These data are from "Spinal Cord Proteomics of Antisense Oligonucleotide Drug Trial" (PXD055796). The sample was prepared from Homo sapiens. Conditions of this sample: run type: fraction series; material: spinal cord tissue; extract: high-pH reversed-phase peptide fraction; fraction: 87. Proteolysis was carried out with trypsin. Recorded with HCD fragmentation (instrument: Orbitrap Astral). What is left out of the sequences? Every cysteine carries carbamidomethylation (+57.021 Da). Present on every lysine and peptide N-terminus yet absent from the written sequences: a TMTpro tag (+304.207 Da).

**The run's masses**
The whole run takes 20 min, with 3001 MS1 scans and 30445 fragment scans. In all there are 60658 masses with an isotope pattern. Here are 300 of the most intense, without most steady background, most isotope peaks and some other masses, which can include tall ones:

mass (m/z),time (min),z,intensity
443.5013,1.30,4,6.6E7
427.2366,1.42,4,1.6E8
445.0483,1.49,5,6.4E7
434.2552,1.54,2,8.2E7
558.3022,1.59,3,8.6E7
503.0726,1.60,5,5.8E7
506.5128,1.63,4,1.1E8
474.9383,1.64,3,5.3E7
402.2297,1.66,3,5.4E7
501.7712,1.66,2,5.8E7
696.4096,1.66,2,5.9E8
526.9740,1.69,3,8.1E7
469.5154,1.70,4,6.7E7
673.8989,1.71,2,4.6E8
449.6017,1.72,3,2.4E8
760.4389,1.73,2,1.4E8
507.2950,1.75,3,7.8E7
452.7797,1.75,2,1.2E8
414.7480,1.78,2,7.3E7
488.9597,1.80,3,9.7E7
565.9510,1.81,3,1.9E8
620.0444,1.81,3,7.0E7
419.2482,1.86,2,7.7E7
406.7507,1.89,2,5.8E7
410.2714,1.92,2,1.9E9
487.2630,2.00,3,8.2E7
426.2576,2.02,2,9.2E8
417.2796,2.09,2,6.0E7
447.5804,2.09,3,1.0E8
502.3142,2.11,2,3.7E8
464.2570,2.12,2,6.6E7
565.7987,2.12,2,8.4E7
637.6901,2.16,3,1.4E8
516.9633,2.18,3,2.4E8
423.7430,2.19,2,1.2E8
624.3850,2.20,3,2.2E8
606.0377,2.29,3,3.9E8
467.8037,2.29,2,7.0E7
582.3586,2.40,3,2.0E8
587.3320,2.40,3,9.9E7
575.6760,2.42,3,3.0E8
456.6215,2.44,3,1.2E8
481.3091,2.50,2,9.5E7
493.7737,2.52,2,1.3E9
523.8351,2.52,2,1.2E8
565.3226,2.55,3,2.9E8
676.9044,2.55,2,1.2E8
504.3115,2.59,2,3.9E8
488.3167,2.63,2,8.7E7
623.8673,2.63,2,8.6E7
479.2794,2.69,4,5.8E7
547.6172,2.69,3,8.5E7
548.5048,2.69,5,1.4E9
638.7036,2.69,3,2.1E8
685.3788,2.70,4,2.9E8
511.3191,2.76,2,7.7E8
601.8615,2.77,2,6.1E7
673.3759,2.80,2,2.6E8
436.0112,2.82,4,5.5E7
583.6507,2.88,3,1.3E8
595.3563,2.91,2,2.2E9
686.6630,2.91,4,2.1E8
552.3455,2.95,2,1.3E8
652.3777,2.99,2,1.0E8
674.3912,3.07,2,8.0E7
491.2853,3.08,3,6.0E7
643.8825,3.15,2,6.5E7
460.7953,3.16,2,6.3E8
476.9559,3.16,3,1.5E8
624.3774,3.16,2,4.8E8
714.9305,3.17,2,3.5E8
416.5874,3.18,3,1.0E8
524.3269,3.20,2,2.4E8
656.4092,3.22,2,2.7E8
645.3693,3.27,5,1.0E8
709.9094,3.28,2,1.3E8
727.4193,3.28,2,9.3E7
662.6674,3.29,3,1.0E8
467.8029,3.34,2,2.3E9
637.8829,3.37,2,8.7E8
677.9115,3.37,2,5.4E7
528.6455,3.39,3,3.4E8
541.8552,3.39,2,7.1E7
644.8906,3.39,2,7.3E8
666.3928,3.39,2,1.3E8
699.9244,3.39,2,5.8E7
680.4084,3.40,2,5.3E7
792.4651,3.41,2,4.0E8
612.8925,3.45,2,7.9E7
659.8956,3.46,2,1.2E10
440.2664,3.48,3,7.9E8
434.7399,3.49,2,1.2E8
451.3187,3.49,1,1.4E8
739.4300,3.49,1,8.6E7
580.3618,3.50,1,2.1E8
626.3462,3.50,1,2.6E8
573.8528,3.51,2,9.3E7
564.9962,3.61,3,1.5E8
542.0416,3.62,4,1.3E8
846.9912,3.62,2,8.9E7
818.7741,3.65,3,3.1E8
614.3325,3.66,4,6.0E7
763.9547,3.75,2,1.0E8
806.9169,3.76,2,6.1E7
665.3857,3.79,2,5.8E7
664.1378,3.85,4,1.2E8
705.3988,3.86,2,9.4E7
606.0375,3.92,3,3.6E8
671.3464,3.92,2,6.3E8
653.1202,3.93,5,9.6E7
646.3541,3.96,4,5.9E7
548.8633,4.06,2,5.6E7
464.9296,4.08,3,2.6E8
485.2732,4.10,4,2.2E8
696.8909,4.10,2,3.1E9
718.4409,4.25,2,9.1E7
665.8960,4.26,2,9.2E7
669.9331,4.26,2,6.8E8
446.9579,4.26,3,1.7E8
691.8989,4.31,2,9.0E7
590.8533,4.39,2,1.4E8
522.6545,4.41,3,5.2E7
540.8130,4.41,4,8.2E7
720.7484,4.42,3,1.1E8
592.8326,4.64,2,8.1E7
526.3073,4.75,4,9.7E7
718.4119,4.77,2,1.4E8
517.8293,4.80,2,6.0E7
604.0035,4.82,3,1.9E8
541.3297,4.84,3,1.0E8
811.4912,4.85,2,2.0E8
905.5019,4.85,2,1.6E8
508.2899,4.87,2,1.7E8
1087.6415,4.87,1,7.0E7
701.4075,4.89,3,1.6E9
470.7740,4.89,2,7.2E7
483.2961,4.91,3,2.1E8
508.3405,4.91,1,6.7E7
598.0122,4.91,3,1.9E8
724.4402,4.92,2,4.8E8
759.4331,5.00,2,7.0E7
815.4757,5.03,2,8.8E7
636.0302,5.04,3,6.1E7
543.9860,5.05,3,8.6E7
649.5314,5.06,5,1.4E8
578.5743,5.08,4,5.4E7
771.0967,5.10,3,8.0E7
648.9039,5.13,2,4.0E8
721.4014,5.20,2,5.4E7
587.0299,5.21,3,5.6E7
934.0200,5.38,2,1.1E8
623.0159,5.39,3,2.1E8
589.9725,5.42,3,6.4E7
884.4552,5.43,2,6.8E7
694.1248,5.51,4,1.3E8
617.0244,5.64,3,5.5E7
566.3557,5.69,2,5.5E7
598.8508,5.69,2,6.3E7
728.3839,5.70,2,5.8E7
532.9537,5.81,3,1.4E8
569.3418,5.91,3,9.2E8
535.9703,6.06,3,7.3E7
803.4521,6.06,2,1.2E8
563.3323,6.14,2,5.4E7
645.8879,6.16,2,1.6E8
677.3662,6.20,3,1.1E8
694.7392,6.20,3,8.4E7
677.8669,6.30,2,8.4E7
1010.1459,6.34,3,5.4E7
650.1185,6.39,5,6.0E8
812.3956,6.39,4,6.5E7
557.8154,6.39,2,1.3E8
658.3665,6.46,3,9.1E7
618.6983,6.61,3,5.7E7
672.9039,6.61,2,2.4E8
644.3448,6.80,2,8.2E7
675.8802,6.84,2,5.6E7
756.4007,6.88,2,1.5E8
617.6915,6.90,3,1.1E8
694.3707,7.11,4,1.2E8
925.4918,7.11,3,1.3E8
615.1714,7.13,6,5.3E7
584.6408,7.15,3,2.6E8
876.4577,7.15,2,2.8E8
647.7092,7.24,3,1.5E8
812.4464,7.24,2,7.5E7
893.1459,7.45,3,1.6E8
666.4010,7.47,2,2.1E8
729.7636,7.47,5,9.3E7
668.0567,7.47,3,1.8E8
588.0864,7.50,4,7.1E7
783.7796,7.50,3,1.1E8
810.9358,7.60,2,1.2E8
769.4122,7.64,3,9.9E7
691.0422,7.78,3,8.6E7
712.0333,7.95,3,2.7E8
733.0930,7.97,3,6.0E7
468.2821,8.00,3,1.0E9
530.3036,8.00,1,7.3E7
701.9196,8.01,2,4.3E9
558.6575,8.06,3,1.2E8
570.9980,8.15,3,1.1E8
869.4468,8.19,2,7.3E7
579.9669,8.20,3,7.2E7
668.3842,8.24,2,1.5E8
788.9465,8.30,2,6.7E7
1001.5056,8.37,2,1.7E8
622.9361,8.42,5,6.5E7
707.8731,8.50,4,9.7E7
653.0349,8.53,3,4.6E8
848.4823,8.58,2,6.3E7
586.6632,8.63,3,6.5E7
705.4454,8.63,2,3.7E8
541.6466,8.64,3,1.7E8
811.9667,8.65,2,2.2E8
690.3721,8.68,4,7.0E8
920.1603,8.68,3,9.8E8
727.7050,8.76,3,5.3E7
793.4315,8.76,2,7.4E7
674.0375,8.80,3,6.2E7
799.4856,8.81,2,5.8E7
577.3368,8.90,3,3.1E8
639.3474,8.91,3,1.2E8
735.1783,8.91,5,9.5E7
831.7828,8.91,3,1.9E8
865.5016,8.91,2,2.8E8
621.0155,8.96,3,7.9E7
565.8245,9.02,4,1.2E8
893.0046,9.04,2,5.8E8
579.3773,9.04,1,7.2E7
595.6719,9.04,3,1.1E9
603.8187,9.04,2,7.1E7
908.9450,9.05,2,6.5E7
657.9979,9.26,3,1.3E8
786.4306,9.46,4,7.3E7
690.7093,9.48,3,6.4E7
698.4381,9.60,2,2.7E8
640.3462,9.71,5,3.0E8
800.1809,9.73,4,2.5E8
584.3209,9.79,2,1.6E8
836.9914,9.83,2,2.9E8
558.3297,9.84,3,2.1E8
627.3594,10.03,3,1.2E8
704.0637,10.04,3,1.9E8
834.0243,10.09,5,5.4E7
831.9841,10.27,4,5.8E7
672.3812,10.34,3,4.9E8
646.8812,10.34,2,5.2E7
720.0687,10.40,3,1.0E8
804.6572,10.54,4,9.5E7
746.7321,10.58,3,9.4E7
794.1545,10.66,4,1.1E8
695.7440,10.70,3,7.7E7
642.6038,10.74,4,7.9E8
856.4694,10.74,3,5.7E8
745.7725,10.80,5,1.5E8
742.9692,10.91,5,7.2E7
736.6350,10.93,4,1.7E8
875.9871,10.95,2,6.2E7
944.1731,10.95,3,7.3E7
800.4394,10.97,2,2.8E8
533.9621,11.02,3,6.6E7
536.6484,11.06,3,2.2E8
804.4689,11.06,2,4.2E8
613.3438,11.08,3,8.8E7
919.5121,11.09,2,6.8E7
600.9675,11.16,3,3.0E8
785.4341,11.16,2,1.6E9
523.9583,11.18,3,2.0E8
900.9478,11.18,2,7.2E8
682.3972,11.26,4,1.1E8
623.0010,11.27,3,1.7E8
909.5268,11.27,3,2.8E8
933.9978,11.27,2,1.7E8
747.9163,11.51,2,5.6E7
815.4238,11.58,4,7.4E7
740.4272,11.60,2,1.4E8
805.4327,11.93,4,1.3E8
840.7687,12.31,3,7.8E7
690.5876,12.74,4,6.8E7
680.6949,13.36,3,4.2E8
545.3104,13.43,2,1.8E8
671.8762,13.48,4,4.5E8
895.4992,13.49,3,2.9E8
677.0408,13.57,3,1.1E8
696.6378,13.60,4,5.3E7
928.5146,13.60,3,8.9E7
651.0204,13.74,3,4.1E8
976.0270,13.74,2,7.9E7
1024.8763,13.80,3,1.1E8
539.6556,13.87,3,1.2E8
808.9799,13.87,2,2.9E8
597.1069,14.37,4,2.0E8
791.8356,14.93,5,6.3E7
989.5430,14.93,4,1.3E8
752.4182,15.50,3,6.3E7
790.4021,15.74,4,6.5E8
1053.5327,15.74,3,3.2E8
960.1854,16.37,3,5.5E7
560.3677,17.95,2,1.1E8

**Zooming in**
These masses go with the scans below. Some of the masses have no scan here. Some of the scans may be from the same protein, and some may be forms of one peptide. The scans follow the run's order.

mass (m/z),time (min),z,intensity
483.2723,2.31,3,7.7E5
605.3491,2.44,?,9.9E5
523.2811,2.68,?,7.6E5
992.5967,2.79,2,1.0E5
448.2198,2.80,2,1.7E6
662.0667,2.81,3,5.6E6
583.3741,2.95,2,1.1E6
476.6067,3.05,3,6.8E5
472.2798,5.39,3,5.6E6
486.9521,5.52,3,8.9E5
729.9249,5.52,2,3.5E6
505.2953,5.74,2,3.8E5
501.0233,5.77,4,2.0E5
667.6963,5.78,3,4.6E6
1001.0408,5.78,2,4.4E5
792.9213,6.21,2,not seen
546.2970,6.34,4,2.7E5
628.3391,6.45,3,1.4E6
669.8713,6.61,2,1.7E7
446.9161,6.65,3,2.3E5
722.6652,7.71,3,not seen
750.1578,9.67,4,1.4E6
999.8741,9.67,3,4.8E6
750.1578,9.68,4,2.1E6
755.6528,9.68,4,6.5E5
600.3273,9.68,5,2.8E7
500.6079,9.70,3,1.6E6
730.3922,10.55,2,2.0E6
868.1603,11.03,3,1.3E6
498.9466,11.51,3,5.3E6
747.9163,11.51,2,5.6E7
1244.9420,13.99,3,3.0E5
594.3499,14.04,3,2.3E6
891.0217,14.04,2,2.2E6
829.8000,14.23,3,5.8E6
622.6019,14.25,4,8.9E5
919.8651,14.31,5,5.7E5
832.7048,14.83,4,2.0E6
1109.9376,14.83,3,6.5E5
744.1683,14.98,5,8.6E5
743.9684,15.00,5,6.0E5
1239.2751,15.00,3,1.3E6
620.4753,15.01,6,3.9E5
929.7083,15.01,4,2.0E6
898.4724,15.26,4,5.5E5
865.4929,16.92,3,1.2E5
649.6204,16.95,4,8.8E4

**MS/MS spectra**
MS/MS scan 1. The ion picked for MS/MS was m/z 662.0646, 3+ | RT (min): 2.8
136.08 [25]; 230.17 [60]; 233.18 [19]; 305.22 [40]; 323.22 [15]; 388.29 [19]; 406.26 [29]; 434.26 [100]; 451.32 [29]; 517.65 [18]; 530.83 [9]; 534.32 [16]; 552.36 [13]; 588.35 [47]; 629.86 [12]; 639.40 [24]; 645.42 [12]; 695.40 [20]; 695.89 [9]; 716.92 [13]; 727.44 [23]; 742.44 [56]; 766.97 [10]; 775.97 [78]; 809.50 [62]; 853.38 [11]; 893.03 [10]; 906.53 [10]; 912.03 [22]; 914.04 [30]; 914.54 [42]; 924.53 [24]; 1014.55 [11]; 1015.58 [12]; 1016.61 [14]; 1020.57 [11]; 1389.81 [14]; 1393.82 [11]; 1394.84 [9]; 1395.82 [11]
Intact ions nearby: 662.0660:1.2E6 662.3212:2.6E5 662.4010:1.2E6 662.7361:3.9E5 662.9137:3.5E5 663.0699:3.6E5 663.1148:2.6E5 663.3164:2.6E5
Top hit: EPPKN[Deamidated]GISTK
Match probability: 0.99
Annotated peaks:
y1: 451.32
y2: 552.36
y3: 639.40
y5: 809.50
y6: 924.53
y8^2+: 727.44
y9^2+: 775.97
y9^3+: 517.65
b1: 434.26
b4^2+: 530.83
b5^2+: 588.35
b8^2+: 716.92
y6-H2O: 906.53
y9-H2O^2+: 766.97
a1: 406.26
internal PPKN[Deamidated]: 742.44
intact tag: 305.22

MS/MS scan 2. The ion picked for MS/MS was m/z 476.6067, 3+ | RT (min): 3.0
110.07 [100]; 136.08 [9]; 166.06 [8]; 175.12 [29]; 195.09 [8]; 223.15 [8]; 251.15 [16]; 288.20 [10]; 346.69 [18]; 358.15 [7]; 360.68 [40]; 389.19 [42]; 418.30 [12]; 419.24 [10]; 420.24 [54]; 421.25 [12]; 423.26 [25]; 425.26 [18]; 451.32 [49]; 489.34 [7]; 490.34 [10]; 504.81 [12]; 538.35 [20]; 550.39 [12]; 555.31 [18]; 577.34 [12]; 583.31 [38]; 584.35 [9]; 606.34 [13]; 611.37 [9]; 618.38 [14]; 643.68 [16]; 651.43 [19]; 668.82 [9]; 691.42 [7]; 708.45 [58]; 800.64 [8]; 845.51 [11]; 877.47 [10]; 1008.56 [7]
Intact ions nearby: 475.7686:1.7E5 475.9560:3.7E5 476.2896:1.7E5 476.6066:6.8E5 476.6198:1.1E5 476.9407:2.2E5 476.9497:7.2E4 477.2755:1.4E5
Top hit: DYHGLIHIR
Match probability: 0.99
Annotated peaks:
y1: 175.12
y2: 288.20
y3: 425.26
y4: 538.35
y5: 651.43
y6: 708.45
y7: 845.51
y7^2+: 423.26
y8: 1008.56
b1: 420.24
b2: 583.31
b3^2+: 360.68
b4^2+: 389.19
y6-NH3: 691.42
a2: 555.31
internal HG: 195.09
internal IH-CO: 223.15
internal IH: 251.15
internal YHG: 358.15
internal HGLI: 421.25
immonium H: 110.07
immonium Y: 136.08

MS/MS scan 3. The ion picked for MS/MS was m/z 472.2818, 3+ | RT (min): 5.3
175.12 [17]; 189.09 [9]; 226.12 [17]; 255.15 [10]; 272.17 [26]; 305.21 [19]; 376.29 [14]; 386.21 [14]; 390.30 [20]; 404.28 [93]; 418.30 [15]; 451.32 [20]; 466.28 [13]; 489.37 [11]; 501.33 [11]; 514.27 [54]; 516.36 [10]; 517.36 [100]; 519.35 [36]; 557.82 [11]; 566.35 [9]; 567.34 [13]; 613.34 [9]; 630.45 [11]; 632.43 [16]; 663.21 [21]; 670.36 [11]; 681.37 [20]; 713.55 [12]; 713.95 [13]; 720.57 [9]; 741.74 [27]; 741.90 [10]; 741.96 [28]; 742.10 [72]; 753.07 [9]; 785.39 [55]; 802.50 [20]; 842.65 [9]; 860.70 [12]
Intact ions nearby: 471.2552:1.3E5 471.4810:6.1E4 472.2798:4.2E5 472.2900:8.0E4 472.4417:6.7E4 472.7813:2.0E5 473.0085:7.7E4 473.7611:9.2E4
Top hit: VLLDGVQNPR
Match probability: 0.99
Annotated peaks:
y1: 175.12
y2: 272.17
y3: 386.21
y4: 514.27
y5: 613.34
y6: 670.36
y7: 785.39
b1: 404.28
b2: 517.36
b3: 630.45
b5: 802.50
y2-NH3: 255.15
a1: 376.29
a2: 489.37
precursor-H2O^3+: 466.28
intact tag: 305.21

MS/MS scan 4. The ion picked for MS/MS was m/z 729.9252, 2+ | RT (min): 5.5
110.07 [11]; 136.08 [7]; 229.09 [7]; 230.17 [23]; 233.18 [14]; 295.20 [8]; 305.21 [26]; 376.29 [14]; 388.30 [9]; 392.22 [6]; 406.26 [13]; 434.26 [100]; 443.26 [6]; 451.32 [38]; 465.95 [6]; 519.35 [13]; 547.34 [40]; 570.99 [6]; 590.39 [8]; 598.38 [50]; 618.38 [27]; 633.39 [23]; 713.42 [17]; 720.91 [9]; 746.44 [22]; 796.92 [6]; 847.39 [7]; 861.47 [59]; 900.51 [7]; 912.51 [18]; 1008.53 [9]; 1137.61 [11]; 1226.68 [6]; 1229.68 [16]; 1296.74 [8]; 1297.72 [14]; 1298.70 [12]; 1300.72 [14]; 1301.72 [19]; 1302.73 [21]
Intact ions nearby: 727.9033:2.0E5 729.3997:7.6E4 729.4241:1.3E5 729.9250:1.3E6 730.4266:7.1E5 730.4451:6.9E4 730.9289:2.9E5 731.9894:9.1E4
Top hit: EIAQDFK
Match probability: 0.99
Annotated peaks:
y1: 451.32
y2: 598.38
y3: 713.42
y5: 912.51
b1: 434.26
b2: 547.34
b3: 618.38
b4: 746.44
b5: 861.47
b6: 1008.53
a1: 406.26
a2: 519.35
a3: 590.39
intact tag: 305.21

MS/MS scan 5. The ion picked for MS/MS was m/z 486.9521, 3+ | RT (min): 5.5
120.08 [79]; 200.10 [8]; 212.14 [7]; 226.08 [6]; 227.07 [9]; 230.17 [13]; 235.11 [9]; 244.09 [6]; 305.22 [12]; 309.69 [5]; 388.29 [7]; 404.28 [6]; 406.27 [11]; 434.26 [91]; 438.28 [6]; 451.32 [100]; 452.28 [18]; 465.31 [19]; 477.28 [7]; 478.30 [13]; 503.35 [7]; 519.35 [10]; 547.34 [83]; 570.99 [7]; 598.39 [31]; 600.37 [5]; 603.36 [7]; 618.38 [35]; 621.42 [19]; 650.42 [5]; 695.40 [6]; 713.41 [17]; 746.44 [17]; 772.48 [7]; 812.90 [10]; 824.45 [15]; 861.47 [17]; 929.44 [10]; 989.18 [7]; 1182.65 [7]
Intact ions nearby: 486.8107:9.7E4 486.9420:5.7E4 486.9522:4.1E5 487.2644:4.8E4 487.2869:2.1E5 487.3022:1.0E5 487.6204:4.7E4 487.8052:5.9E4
Same neutral mass as scan 4, in a different charge state and at about the same time. Shared peaks include scan 4's b1, b2, b3, b4, b5, y1, y2 and y3.
Top hit: EIAQDFK
Match probability: 0.99
Annotated peaks:
y1: 451.32
y2: 598.39
y3: 713.41
b1: 434.26
b2: 547.34
b3: 618.38
b4: 746.44
b5: 861.47
y3-H2O: 695.40
y4-NH3: 824.45
b3-H2O: 600.37
a1: 406.27
a2: 519.35
internal AQ: 200.10
internal QD: 244.09
immonium F: 120.08

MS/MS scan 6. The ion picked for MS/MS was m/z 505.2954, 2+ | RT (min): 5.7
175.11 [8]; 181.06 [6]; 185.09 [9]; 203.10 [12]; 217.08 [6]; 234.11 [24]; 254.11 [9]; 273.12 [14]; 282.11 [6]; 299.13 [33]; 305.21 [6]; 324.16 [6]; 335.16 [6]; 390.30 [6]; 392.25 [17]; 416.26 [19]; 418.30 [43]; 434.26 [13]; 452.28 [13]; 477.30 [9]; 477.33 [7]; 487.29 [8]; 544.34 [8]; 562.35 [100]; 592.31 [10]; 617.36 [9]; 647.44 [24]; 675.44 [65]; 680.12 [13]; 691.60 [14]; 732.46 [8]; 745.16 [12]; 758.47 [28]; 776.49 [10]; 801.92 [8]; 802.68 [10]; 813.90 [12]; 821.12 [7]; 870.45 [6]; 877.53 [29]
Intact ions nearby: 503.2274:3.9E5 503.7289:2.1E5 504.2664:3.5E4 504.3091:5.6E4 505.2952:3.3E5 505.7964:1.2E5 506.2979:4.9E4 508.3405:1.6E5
Top hit: LSGLTTN
Match probability: 0.95
Annotated peaks:
y2: 234.11
y3: 335.16
b1: 418.30
b3: 562.35
b4: 675.44
b5: 776.49
b6: 877.53
y2-NH3: 217.08
b3-H2O: 544.34
b5-H2O: 758.47
a1: 390.30
a2: 477.33
a4: 647.44
internal TT-CO: 175.11
internal TT-H2O: 185.09
internal TT: 203.10
intact tag: 305.21

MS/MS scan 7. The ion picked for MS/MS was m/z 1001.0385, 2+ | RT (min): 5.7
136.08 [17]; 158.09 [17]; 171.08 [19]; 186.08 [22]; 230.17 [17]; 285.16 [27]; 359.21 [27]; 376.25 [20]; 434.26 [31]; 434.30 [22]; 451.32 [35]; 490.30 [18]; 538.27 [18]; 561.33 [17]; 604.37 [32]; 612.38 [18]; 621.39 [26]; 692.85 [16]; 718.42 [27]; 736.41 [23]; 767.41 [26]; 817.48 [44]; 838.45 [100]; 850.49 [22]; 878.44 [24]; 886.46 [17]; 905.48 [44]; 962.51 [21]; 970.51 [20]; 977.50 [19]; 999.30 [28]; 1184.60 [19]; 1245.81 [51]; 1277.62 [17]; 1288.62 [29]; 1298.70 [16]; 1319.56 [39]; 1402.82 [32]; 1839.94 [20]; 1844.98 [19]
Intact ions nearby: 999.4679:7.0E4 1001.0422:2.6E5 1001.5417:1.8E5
Top hit: EVANVCNQSLMK
Match probability: 0.99
Annotated peaks:
y1: 451.32
y7: 1184.60
b1: 434.26
b3: 604.37
b4: 718.42
b5: 817.48
b6: 977.50
y1-NH3: 434.30
b9-H2O: 1288.62
internal VAN: 285.16

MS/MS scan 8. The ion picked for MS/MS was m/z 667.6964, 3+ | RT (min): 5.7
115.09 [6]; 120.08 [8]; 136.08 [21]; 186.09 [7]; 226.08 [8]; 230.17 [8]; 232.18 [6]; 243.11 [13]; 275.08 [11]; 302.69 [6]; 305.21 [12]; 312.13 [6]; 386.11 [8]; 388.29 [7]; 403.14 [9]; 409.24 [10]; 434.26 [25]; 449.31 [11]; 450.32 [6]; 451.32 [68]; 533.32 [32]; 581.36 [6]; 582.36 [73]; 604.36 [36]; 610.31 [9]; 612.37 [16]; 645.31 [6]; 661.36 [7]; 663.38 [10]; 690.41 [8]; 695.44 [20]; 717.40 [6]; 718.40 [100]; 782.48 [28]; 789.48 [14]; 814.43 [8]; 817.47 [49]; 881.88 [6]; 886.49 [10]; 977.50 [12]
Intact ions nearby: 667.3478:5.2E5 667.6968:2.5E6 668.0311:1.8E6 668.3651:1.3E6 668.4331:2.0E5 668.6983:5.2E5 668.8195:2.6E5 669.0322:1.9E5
The same neutral mass as scan 7, in a different charge state and at about the same time. Shared peaks include that scan's b1, b3, b4, b5, b6 and y1.
Top hit: EVANVCNQSLMK
Match probability: 0.99
Annotated peaks:
y1: 451.32
y2: 582.36
y3: 695.44
y4: 782.48
b1: 434.26
b2: 533.32
b3: 604.36
b4: 718.40
b5: 817.47
b6: 977.50
a4: 690.41
a5: 789.48
internal AN: 186.09
internal NQ: 243.11
internal CN: 275.08
internal CNQ: 403.14
intact tag: 305.21

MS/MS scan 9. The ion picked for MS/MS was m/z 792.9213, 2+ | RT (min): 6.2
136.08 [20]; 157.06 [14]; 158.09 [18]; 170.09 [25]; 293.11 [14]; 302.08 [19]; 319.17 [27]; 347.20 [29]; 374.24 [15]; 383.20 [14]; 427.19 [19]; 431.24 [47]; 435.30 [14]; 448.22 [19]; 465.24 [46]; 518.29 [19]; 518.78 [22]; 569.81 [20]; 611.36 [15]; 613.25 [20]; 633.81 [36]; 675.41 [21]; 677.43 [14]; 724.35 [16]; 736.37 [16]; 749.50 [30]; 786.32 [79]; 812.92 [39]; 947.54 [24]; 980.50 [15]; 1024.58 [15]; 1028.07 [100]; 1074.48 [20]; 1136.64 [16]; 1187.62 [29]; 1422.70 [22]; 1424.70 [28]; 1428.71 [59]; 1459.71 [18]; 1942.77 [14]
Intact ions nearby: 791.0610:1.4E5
Top hit: CVSPLLYESGR
Match probability: 0.50
Annotated peaks:
y3: 319.17
y6: 724.35
b1: 465.24
y1-NH3: 158.09
immonium Y: 136.08

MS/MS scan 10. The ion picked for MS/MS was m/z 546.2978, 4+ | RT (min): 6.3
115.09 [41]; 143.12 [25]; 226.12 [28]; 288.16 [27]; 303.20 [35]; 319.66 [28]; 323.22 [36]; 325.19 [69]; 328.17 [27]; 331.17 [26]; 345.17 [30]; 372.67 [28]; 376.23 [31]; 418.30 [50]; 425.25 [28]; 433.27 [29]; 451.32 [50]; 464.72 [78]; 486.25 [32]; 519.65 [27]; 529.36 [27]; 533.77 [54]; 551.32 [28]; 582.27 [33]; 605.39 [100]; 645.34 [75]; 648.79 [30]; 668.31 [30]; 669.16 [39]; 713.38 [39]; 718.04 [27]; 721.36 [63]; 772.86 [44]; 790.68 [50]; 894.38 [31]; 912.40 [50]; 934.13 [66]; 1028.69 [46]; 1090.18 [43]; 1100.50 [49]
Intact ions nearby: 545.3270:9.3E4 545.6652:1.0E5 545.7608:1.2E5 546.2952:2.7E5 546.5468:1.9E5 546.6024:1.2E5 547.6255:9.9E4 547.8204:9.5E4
Top hit: M[Oxidation]ADCGGLPQVVQPGK as its M+1 isotope
Match probability: 0.25
Annotated peaks:
y1: 451.32
y3: 605.39
y3^2+: 303.20
b6: 912.40
b6-H2O: 894.38

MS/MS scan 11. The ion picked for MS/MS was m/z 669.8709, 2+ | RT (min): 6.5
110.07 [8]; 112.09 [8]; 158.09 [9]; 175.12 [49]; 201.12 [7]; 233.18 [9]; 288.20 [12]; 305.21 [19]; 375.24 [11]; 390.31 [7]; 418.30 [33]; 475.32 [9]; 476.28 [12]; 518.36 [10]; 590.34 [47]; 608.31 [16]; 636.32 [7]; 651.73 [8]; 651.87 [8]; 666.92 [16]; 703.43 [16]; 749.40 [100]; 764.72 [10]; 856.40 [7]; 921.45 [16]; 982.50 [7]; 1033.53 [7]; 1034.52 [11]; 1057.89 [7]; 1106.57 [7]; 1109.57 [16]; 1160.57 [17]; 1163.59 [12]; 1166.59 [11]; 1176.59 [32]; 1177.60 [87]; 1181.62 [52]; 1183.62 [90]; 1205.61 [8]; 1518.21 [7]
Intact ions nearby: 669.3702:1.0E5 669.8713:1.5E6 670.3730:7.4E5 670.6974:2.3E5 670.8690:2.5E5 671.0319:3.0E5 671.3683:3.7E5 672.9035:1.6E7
Top hit: LGDICTSLR
Match probability: 0.99
Annotated peaks:
y1: 175.12
y2: 288.20
y3: 375.24
y4: 476.28
y5: 636.32
y6: 749.40
y8: 921.45
b1: 418.30
b2: 475.32
b3: 590.34
b4: 703.43
y1-NH3: 158.09
b7-H2O: 1033.53
a1: 390.31
internal SL: 201.12
immonium R-NH3: 112.09
intact tag: 305.21

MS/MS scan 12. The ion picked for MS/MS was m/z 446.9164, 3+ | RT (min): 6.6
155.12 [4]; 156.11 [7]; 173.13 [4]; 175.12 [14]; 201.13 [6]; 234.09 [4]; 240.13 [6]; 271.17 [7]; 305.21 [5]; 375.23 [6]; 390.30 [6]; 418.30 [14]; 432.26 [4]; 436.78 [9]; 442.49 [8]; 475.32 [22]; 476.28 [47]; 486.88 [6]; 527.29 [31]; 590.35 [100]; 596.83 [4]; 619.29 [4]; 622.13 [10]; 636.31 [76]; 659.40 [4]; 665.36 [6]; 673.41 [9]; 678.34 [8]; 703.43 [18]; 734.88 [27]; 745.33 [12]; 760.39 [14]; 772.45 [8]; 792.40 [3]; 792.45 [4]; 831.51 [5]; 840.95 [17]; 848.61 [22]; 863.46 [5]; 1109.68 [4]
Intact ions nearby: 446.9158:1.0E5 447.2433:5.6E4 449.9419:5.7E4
Same neutral mass as scan 11, in a different charge state and at about the same time. The peaks in common include that scan's b1, b2, b3, b4, y1, y3, y4 and y5.
Top hit: LGDICTSLR
Match probability: 0.99
Annotated peaks:
y1: 175.12
y3: 375.23
y4: 476.28
y5: 636.31
b1: 418.30
b2: 475.32
b3: 590.35
b4: 703.43
b5: 863.46
y2-NH3: 271.17
y5-NH3: 619.29
a1: 390.30
intact tag: 305.21

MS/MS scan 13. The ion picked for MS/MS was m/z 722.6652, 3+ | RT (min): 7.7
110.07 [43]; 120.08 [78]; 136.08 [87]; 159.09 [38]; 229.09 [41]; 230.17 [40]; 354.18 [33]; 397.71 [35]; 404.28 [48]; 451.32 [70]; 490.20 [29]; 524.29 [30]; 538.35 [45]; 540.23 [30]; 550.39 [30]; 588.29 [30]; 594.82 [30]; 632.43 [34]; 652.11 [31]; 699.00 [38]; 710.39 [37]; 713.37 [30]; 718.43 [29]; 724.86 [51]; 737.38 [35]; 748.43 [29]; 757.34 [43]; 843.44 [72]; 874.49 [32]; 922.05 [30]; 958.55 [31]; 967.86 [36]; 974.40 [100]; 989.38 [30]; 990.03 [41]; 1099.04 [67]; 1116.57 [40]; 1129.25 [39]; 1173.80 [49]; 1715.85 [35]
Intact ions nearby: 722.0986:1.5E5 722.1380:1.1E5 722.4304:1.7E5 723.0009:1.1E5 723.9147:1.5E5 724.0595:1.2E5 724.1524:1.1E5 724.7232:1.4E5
Top hit: VTCEGGNGLGCGFAFCR
Match probability: 0.60
Annotated peaks:
y6: 757.34
y8: 974.40
b1: 404.28
immonium F: 120.08

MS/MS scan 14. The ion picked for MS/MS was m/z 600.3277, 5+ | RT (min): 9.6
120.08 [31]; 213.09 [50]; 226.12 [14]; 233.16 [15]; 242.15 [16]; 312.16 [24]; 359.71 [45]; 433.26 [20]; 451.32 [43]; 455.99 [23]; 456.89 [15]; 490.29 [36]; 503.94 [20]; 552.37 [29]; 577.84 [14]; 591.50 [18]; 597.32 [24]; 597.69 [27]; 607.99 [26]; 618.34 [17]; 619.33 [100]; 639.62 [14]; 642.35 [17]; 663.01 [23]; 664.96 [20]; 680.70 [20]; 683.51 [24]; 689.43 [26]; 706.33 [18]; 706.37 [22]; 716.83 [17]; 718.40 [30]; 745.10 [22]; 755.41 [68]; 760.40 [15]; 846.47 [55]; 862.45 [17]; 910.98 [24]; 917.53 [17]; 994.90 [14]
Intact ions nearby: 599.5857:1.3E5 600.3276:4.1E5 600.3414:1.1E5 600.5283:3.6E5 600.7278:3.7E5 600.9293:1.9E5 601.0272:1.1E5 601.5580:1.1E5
Top hit: GGAEVQIFAPDVPQMHVIDHTK
Match probability: 0.99
Annotated peaks:
y1: 451.32
y2: 552.37
y3: 689.43
y5: 917.53
y10^2+: 755.41
y10^3+: 503.94
y12^2+: 862.45
y13^2+: 910.98
b3: 490.29
b4: 619.33
b5: 718.40
b6: 846.47
internal PD: 213.09
internal PQ: 226.12
internal QI: 242.15
internal PDV: 312.16
internal PQMHVI: 706.37
immonium F: 120.08

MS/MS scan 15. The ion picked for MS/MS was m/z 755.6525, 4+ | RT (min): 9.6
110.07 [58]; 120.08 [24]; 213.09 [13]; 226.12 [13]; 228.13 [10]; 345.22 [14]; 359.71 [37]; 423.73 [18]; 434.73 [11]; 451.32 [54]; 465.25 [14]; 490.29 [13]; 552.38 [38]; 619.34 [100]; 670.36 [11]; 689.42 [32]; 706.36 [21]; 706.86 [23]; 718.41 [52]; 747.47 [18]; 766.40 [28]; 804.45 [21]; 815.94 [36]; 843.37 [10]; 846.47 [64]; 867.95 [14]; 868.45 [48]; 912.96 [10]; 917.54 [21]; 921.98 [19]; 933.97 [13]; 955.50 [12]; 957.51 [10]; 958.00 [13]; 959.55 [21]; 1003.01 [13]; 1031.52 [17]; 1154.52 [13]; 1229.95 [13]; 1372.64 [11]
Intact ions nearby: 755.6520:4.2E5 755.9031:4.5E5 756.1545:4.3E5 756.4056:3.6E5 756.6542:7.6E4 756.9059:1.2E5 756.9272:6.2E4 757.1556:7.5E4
Top hit: no reliable match

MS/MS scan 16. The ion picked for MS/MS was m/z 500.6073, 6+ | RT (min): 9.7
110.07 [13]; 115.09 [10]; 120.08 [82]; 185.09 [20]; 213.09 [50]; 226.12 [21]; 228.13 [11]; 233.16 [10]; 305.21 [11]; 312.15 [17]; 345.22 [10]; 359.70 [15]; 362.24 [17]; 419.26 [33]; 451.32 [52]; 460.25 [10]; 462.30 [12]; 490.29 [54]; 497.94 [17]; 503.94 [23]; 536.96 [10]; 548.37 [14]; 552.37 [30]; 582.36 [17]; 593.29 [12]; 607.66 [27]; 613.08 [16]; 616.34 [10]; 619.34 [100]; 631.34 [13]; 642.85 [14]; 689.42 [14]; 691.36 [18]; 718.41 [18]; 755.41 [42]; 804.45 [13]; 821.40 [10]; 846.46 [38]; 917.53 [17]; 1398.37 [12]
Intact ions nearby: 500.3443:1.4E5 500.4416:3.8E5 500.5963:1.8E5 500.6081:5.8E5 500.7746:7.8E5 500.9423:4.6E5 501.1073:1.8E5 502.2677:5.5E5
Top hit: GGAEVQIFAPDVPQMHVIDHTK as its M+1 isotope
Match probability: 0.99
Annotated peaks:
y1: 451.32
y2: 552.37
y3: 689.42
y3^2+: 345.22
y4: 804.45
y5: 917.53
y8^2+: 642.85
y10^2+: 755.41
y10^3+: 503.94
y11^3+: 536.96
y13^3+: 607.66
y14^3+: 631.34
b1: 362.24
b2: 419.26
b3: 490.29
b4: 619.34
b5: 718.41
b6: 846.46
a3: 462.30
internal PD-CO: 185.09
internal PD: 213.09
internal PQ: 226.12
internal VQ: 228.13
internal PDV: 312.15
internal PQMHV: 593.29
immonium H: 110.07
immonium F: 120.08
intact tag: 305.21

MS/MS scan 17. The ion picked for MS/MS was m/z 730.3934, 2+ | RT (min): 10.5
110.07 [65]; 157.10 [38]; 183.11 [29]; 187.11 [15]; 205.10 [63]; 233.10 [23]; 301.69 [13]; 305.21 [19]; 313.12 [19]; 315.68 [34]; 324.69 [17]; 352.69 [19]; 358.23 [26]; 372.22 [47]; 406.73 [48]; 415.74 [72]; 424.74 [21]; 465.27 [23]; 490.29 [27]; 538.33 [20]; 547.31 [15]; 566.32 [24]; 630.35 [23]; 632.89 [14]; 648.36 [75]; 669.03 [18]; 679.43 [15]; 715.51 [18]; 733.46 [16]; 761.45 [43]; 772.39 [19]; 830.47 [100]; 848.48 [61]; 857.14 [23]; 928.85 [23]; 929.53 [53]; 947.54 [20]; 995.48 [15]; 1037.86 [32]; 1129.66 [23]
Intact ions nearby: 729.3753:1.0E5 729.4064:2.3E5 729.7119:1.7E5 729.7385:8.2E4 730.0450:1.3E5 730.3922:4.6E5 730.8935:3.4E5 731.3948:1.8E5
Top hit: GQGTLSVVTMY
Match probability: 0.99
Annotated peaks:
y2: 313.12
b2: 490.29
b3: 547.31
b4: 648.36
b5: 761.45
b6: 848.48
b7: 947.54
b4-H2O: 630.35
b6-H2O: 830.47
b7-H2O: 929.53
b9-H2O: 1129.66
intact tag: 305.21

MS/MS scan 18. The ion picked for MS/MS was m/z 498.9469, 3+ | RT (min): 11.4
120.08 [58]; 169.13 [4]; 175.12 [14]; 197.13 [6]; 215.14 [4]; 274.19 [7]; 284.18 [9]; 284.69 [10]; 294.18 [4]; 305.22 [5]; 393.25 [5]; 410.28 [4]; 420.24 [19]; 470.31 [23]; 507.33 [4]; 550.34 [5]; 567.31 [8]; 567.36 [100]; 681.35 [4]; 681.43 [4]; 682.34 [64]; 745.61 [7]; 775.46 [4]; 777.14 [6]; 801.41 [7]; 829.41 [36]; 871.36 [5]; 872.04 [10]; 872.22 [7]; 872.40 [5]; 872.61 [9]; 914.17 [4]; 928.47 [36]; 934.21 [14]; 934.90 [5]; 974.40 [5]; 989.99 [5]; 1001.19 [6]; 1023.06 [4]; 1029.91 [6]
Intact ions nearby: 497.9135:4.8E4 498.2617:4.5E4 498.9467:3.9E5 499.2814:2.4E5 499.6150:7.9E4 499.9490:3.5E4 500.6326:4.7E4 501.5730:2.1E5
Top hit: DFDFVPPVVR
Match probability: 0.99
Annotated peaks:
y1: 175.12
y2: 274.19
y4: 470.31
y5: 567.36
y5^2+: 284.18
b1: 420.24
b2: 567.31
b3: 682.34
b4: 829.41
b5: 928.47
y5-NH3: 550.34
a4: 801.41
internal VP-CO: 169.13
internal VP: 197.13
internal VPP: 294.18
internal VPPV: 393.25
immonium F: 120.08

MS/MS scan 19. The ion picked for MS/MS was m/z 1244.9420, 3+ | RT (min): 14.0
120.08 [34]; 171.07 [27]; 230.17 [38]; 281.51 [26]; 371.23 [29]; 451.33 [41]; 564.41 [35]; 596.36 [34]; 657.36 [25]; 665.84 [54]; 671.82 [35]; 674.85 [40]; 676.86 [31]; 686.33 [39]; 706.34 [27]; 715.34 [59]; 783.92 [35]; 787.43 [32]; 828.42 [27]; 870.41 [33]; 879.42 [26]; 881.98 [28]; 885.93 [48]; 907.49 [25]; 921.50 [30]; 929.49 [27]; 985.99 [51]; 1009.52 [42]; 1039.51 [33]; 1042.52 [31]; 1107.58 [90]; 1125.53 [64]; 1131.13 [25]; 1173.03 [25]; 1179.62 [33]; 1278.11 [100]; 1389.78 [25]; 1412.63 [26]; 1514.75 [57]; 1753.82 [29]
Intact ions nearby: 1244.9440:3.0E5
Top hit: YRGDQDATMSILDISMM[Oxidation]TGFAPDTDDLK as its M+1 isotope
Match probability: 0.50
Runners-up: YRGDQDATMSILDISM[Oxidation]MTGFAPDTDDLK as its M+1 isotope (confidence 0.40)
Annotated peaks (best match):
y7: 1107.58
b6: 1039.51
b9^2+: 671.82
b10^2+: 715.34
b12^2+: 828.42
b13^2+: 885.93
b15^2+: 985.99
b10-NH3: 1412.63
b13-NH3: 1753.82
immonium F: 120.08

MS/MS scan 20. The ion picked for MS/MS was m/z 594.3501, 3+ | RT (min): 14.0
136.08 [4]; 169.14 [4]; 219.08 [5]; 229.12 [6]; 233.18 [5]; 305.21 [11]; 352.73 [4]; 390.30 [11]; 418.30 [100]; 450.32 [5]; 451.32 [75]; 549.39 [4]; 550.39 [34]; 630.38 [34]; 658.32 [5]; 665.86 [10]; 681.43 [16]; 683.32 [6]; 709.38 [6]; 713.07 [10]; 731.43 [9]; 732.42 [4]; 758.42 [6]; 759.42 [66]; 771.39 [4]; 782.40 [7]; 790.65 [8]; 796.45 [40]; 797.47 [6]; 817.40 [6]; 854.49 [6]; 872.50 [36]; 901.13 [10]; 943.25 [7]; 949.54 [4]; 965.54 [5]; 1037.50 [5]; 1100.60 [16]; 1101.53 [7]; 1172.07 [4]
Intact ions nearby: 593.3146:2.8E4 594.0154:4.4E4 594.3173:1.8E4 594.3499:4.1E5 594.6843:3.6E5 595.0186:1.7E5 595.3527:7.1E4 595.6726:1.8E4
Top hit: IPDEIIDMVK
Match probability: 0.99
Annotated peaks:
y1: 451.32
y2: 550.39
y3: 681.43
y4: 796.45
b1: 418.30
b3: 630.38
b4: 759.42
b5: 872.50
b7: 1100.60
b5-H2O: 854.49
a1: 390.30
a4: 731.43
internal ID: 229.12
internal PDEIID: 683.32
intact tag: 305.21

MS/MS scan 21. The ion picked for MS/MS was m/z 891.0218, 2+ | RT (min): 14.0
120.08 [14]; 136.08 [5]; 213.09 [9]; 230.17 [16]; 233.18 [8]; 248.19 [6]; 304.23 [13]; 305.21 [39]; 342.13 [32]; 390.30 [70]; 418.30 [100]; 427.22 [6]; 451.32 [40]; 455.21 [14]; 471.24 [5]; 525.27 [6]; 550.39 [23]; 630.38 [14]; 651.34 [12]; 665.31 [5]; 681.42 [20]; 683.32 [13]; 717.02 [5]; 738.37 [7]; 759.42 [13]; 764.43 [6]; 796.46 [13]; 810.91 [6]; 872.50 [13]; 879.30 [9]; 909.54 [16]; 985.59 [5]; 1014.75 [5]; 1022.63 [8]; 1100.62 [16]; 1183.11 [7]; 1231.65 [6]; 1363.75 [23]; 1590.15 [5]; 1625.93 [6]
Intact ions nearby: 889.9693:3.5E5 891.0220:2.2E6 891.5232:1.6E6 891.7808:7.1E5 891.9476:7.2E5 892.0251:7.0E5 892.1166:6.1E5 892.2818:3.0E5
Same neutral mass as scan 20, in a different charge state and at about the same time. Recurring here: that scan's b3, b4, b5, b7, y1, y2, y3 and y4.
Top hit: IPDEIIDMVK
Match probability: 0.99
Annotated peaks:
y1: 451.32
y2: 550.39
y3: 681.42
y4: 796.46
y5: 909.54
y6: 1022.63
y9: 1363.75
b1: 418.30
b3: 630.38
b4: 759.42
b5: 872.50
b6: 985.59
b7: 1100.62
b8: 1231.65
a1: 390.30
internal PD: 213.09
internal PDE: 342.13
internal PDEI: 455.21
internal DEII: 471.24
internal PDEIID: 683.32
intact tag: 305.21

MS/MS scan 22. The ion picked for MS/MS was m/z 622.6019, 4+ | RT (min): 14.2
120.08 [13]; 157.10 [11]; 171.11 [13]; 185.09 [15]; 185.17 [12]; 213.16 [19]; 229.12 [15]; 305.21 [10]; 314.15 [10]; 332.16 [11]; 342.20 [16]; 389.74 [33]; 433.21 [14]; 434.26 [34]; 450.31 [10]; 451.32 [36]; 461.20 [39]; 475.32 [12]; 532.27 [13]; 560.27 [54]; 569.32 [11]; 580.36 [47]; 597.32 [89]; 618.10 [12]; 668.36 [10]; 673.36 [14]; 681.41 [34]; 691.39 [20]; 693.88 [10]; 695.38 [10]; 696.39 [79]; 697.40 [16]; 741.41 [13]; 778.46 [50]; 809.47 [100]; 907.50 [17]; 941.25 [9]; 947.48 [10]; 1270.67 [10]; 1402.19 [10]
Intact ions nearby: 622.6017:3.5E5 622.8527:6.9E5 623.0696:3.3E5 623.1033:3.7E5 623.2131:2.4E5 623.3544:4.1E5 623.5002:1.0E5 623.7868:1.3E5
Top hit: EYVLPSFEVIVEPTEK
Match probability: 0.99
Annotated peaks:
y1: 451.32
y2: 580.36
y3: 681.41
y4: 778.46
y4^2+: 389.74
y5: 907.50
b1: 434.26
b2: 597.32
b3: 696.39
b4: 809.47
a2: 569.32
precursor-H2O^4+: 618.10
internal PS-CO: 157.10
internal PS: 185.09
internal VL-CO: 185.17
internal VL: 213.16
internal EV: 229.12
internal PSF-H2O: 314.15
internal PSF: 332.16
internal EVI: 342.20
internal PSFE: 461.20
internal PSFEV: 560.27
internal PSFEVI: 673.36
immonium F: 120.08
intact tag: 305.21

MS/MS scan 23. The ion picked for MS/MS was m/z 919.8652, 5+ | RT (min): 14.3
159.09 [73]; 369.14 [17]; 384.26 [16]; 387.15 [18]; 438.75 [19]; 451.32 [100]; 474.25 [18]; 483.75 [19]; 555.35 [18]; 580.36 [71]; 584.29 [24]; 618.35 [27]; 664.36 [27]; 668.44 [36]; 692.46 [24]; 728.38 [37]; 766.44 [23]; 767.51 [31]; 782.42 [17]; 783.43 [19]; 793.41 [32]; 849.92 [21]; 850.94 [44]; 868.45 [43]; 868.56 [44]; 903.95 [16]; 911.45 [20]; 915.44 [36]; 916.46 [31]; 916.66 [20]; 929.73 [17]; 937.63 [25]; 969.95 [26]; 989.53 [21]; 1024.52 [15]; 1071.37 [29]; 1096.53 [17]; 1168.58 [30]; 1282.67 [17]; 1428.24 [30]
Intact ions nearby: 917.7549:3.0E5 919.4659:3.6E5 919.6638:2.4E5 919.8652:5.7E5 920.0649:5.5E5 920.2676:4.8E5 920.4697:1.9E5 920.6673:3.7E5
Top hit: HLIVTPSGCGEQN[Deamidated]MIGMTPTVIAVHYLDETEQWEK as its M+2 isotope
Match probability: 0.65
Runners-up: HLIVTPSGCGEQ[Deamidated]NMIGMTPTVIAVHYLDETEQWEK as its M+2 isotope (confidence 0.25)
Annotated peaks (best match):
y1: 451.32
y2: 580.36
y3: 766.44
b2: 555.35
b3: 668.44
b4: 767.51
b4^2+: 384.26
b5: 868.56
b11^2+: 728.38
b13^2+: 849.92
b14^2+: 915.44
y4-H2O^2+: 438.75
y14-NH3^2+: 1024.52
immonium W: 159.09

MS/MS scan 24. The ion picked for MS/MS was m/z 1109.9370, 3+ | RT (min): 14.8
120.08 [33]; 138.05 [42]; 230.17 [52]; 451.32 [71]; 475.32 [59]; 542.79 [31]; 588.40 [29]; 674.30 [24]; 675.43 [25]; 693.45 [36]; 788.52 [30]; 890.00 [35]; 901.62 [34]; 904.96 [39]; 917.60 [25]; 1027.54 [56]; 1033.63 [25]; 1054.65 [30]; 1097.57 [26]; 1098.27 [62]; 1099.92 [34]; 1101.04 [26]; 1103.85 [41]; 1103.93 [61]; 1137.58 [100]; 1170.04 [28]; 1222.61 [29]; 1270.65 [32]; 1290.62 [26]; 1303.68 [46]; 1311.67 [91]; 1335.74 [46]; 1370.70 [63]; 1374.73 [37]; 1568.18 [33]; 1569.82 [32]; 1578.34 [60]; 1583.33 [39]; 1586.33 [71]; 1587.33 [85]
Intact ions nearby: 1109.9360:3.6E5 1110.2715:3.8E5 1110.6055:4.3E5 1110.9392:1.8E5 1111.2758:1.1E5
Top hit: GIISILDEECLRPGEATDLTFLEK
Match probability: 0.90
Annotated peaks:
y1: 451.32
y3: 693.45
y6: 1054.65
y15^2+: 1027.54
y19^2+: 1270.65
y21^2+: 1370.70
b2: 475.32
b3: 588.40
b4: 675.43
b5: 788.52
b6: 901.62
b18^2+: 1137.58
b22^2+: 1374.73
precursor-H2O^3+: 1103.93
immonium F: 120.08

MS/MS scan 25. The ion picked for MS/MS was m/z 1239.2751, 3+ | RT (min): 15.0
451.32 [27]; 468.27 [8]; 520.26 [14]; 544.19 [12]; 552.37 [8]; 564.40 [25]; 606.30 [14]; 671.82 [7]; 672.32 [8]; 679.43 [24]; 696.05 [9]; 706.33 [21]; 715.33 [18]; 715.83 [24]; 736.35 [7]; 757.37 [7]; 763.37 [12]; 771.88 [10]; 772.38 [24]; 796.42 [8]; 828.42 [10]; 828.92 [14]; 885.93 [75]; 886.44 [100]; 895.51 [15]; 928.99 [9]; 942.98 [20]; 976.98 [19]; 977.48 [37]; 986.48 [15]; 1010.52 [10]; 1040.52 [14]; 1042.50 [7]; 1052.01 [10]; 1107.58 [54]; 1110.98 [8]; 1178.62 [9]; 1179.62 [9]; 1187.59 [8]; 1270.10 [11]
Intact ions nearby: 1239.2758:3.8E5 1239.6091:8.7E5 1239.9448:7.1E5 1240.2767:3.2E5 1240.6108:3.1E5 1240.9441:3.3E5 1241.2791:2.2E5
Top hit: YRGDQDATMSILDISMMTGFAPDTDDLK
Match probability: 0.99
Annotated peaks:
y1: 451.32
y2: 564.40
y3: 679.43
y5: 895.51
y6: 1010.52
y7: 1107.58
y8: 1178.62
y19^2+: 1187.59
b1: 468.27
b4: 796.42
b6^2+: 520.26
b8^2+: 606.30
b9^2+: 671.82
b10^2+: 715.33
b11^2+: 771.88
b12^2+: 828.42
b13^2+: 885.93
b10-H2O^2+: 706.33
b11-NH3^2+: 763.37
b15-H2O^2+: 976.98
b15-NH3^2+: 977.48
b16-H2O^2+: 1042.50
internal PDTDD: 544.19
b9^2+ 13C: 672.32
b10^2+ 13C: 715.83
b12^2+ 13C: 828.92
b13^2+ 13C: 886.44
y8 13C: 1179.62

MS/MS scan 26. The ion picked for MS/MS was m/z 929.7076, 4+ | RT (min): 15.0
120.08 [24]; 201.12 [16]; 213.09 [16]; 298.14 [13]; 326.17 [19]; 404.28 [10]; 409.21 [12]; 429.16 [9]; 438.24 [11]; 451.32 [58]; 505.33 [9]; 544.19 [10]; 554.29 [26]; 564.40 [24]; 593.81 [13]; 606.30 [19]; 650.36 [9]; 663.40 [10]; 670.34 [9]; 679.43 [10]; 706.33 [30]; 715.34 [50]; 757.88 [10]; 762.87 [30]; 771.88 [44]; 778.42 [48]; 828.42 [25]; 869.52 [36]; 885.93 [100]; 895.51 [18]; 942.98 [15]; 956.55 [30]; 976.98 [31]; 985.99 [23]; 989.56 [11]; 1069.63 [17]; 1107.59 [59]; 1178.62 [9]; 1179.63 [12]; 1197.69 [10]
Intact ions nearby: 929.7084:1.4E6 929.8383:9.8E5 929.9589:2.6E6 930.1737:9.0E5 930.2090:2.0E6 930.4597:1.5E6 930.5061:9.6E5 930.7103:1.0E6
The same neutral mass as scan 25, at another charge and at about the same time. Recurring here: scan 25's b12^2+, b13^2+, y1, y2, y3, y5, y7 and y8.
Top hit: YRGDQDATMSILDISMMTGFAPDTDDLK
Match probability: 0.90
Annotated peaks:
y1: 451.32
y2: 564.40
y3: 679.43
y5: 895.51
y7: 1107.59
y7^2+: 554.29
y8: 1178.62
b8^2+: 606.30
b10^2+: 715.34
b11^2+: 771.88
b12^2+: 828.42
b13^2+: 885.93
b15^2+: 985.99
b3-H2O: 663.40
b4-H2O: 778.42
b10-H2O^2+: 706.33
b11-H2O^2+: 762.87
b15-H2O^2+: 976.98
internal SI: 201.12
internal PD: 213.09
internal PDTD: 429.16
internal PDTDD: 544.19
immonium F: 120.08
y8 13C: 1179.63
Likely co-fragmented peptide: VTASDPLDTLGSEGALSPGGVASLLR/3 at m/z 929.84, with b2 505.33, y9 869.52, y10 956.55, y11 1069.63, y13 1197.69

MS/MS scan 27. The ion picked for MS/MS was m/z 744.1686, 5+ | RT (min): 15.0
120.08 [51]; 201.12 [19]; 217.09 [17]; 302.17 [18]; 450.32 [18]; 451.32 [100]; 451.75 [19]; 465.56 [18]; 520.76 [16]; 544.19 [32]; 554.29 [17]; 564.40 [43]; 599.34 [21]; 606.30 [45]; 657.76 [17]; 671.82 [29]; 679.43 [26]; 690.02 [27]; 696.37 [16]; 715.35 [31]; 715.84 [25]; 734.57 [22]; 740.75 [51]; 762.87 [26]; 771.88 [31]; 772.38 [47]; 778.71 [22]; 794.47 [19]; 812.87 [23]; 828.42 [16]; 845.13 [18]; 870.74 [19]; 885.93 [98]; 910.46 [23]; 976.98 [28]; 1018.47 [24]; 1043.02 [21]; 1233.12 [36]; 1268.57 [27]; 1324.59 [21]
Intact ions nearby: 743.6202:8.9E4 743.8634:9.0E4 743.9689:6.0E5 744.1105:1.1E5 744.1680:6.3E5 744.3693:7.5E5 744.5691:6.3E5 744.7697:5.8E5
Top hit: YRGDQDATMSILDISMMTGFAPDTDDLK as its M+1 isotope
Match probability: 0.90
Annotated peaks:
y1: 451.32
y2: 564.40
y3: 679.43
y4: 794.47
y7^2+: 554.29
b8^2+: 606.30
b9^2+: 671.82
b10^2+: 715.35
b11^2+: 771.88
b12^2+: 828.42
b13^2+: 885.93
b11-H2O^2+: 762.87
b15-H2O^2+: 976.98
b16-NH3^2+: 1043.02
internal SI: 201.12
internal PDTDD: 544.19
immonium F: 120.08
b11^2+ 13C: 772.38

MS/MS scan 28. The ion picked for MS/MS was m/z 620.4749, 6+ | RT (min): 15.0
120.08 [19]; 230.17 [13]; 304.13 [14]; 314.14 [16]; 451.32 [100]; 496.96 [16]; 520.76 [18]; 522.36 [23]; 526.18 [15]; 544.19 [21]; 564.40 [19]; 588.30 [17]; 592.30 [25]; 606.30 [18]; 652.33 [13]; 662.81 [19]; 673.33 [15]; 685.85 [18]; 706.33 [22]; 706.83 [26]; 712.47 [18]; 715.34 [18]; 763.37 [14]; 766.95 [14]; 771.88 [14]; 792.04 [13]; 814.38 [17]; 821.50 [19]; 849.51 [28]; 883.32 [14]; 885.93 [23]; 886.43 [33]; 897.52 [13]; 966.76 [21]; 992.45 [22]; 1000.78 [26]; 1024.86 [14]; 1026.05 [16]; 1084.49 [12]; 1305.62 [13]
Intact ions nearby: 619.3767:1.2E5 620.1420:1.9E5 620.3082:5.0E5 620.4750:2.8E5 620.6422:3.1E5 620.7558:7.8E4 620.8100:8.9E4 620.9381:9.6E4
Top hit: YRGDQDATMSILDISMMTGFAPDTDDLK as its M+2 isotope
Match probability: 0.60
Annotated peaks:
y1: 451.32
y2: 564.40
b8^2+: 606.30
b10^2+: 715.34
b11^2+: 771.88
b13^2+: 885.93
b9-H2O^2+: 662.81
b10-H2O^2+: 706.33
b11-NH3^2+: 763.37
internal PDT: 314.14
internal PDTDD: 544.19
immonium F: 120.08
b10-H2O^2+ 13C: 706.83
b13^2+ 13C: 886.43

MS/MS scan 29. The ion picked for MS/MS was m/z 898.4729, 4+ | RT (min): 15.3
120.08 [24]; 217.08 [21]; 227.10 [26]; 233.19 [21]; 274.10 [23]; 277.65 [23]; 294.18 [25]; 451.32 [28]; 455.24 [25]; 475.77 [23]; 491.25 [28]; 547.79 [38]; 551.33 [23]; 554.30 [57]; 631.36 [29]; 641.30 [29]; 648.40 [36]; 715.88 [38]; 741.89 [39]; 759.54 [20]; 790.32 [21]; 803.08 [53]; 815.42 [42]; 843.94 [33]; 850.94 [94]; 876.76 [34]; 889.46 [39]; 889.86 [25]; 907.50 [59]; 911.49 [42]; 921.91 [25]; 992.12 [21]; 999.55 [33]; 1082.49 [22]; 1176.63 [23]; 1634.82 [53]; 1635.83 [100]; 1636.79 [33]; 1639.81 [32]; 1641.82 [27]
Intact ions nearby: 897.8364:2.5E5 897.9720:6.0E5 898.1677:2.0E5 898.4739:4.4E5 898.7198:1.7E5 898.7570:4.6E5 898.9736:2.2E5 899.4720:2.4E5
Top hit: no confident match

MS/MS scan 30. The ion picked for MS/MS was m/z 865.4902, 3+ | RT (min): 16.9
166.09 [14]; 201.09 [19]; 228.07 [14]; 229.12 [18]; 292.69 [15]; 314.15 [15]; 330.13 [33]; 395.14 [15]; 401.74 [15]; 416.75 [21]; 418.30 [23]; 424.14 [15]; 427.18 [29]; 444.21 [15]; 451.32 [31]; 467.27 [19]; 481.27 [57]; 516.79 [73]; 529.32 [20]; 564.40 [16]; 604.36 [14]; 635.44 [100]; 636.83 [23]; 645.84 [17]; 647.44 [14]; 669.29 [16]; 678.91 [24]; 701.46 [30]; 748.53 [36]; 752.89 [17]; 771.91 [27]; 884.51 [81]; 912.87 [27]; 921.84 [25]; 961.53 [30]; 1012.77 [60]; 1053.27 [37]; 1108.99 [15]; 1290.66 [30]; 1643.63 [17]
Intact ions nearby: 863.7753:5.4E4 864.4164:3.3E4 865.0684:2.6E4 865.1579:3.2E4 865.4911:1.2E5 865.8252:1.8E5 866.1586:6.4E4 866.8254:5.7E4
Top hit: ISPVMEAEELTNDILAIK
Match probability: 0.90
Annotated peaks:
y1: 451.32
y2: 564.40
y3: 635.44
y4: 748.53
b1: 418.30
b4: 701.46
b6: 961.53
b9: 1290.66
internal EAE: 330.13
internal LTND: 444.21

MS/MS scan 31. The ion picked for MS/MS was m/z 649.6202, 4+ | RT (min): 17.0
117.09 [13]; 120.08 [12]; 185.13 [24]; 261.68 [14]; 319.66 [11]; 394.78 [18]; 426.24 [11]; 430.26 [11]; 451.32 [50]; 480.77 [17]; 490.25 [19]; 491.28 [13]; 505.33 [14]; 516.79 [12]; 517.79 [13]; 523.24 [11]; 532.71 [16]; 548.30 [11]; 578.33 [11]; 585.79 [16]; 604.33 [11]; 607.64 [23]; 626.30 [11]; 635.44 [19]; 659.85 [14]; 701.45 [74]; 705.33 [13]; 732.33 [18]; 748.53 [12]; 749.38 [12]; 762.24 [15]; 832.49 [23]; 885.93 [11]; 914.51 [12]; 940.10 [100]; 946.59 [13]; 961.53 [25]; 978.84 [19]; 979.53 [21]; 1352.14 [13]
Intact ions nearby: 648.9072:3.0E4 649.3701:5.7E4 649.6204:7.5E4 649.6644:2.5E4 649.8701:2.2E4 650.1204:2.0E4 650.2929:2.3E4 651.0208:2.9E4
Top hit: ISPVMEAEELTNDILAIK as its M+1 isotope
Match probability: 0.90
Annotated peaks:
y1: 451.32
y3: 635.44
y4: 748.53
b2: 505.33
b4: 701.45
b5: 832.49
b6: 961.53

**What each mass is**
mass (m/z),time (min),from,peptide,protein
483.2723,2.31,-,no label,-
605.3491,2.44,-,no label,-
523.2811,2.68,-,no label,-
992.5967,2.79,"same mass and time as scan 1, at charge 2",EPPKN[Deamidated]GISTK,C3
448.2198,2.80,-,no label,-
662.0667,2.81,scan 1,EPPKN[Deamidated]GISTK,C3
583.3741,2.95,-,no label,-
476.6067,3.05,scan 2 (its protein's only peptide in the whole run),DYHGLIHIR,ELP4 (rests on one peptide)
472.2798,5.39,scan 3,VLLDGVQNPR,C3
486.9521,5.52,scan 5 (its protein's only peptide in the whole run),EIAQDFK,H3-3A (or a close relative) (rests on one peptide)
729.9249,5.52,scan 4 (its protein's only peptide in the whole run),EIAQDFK,H3-3A (or a close relative) (rests on one peptide)
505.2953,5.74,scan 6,LSGLTTN,NDRG3
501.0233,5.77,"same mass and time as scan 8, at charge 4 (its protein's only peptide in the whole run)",EVANVCNQSLMK,VAC14 (rests on one peptide)
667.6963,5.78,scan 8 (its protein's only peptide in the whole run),EVANVCNQSLMK,VAC14 (rests on one peptide)
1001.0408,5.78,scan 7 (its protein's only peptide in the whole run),EVANVCNQSLMK,VAC14 (rests on one peptide)
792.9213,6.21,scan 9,CVSPLLYESGR (uncertain),"SUSD2, if the peptide is right"
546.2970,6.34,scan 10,M[Oxidation]ADCGGLPQVVQPGK as its M+1 isotope (only a guess),"NDRG3, if the peptide is right"
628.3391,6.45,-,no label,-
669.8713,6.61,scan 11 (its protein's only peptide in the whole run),LGDICTSLR,SYT2 (rests on one peptide)
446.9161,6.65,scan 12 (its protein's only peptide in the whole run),LGDICTSLR,SYT2 (rests on one peptide)
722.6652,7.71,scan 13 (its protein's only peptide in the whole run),VTCEGGNGLGCGFAFCR (uncertain),"PRKN, if the peptide is right (rests on one peptide)"
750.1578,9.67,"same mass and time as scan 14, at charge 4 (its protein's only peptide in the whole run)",GGAEVQIFAPDVPQMHVIDHTK,GATD3 (rests on one peptide)
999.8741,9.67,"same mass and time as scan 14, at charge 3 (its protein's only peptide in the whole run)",GGAEVQIFAPDVPQMHVIDHTK,GATD3 (rests on one peptide)
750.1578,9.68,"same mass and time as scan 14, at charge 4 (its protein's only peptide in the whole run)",GGAEVQIFAPDVPQMHVIDHTK,GATD3 (rests on one peptide)
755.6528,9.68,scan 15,no label,-
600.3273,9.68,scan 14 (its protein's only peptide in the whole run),GGAEVQIFAPDVPQMHVIDHTK,GATD3 (rests on one peptide)
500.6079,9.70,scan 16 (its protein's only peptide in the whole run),GGAEVQIFAPDVPQMHVIDHTK as its M+1 isotope,GATD3 (rests on one peptide)
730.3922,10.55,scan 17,GQGTLSVVTMY,C3
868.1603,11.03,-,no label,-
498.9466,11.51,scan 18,DFDFVPPVVR,C3
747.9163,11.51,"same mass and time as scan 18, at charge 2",DFDFVPPVVR,C3
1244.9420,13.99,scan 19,YRGDQDATMSILDISMM[Oxidation]TGFAPDTDDLK as its M+1 isotope (site uncertain),C3
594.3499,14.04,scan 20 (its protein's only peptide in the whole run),IPDEIIDMVK,LSM4 (rests on one peptide)
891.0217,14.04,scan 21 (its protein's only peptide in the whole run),IPDEIIDMVK,LSM4 (rests on one peptide)
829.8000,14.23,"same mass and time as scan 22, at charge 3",EYVLPSFEVIVEPTEK,C3
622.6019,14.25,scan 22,EYVLPSFEVIVEPTEK,C3
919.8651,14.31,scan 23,HLIVTPSGCGEQN[Deamidated]MIGMTPTVIAVHYLDETEQWEK as its M+2 isotope (uncertain),C3
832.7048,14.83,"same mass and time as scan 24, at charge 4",GIISILDEECLRPGEATDLTFLEK,MYO1C
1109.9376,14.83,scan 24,GIISILDEECLRPGEATDLTFLEK,MYO1C
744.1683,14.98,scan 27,YRGDQDATMSILDISMMTGFAPDTDDLK as its M+1 isotope,C3
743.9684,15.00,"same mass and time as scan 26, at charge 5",YRGDQDATMSILDISMMTGFAPDTDDLK,C3
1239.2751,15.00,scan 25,YRGDQDATMSILDISMMTGFAPDTDDLK,C3
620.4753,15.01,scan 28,YRGDQDATMSILDISMMTGFAPDTDDLK as its M+2 isotope (uncertain),"C3, if the peptide is right"
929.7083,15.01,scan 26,YRGDQDATMSILDISMMTGFAPDTDDLK,C3
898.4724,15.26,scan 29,no label,-
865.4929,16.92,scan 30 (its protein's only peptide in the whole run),ISPVMEAEELTNDILAIK,ARAP2 (rests on one peptide)
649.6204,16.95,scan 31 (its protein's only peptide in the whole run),ISPVMEAEELTNDILAIK as its M+1 isotope,ARAP2 (rests on one peptide)

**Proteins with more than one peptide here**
- Scans 1, 3, 17, 18, 19, 22, 23, 25, 26 and 27: 7 peptides of Complement C3 (C3, P01024). These scans cover residues 226-241, 306-315, 780-789, 1002-1036, 1245-1254, 1338-1348 and 1392-1419 of its 1663 residues. Scan 28 may belong here too.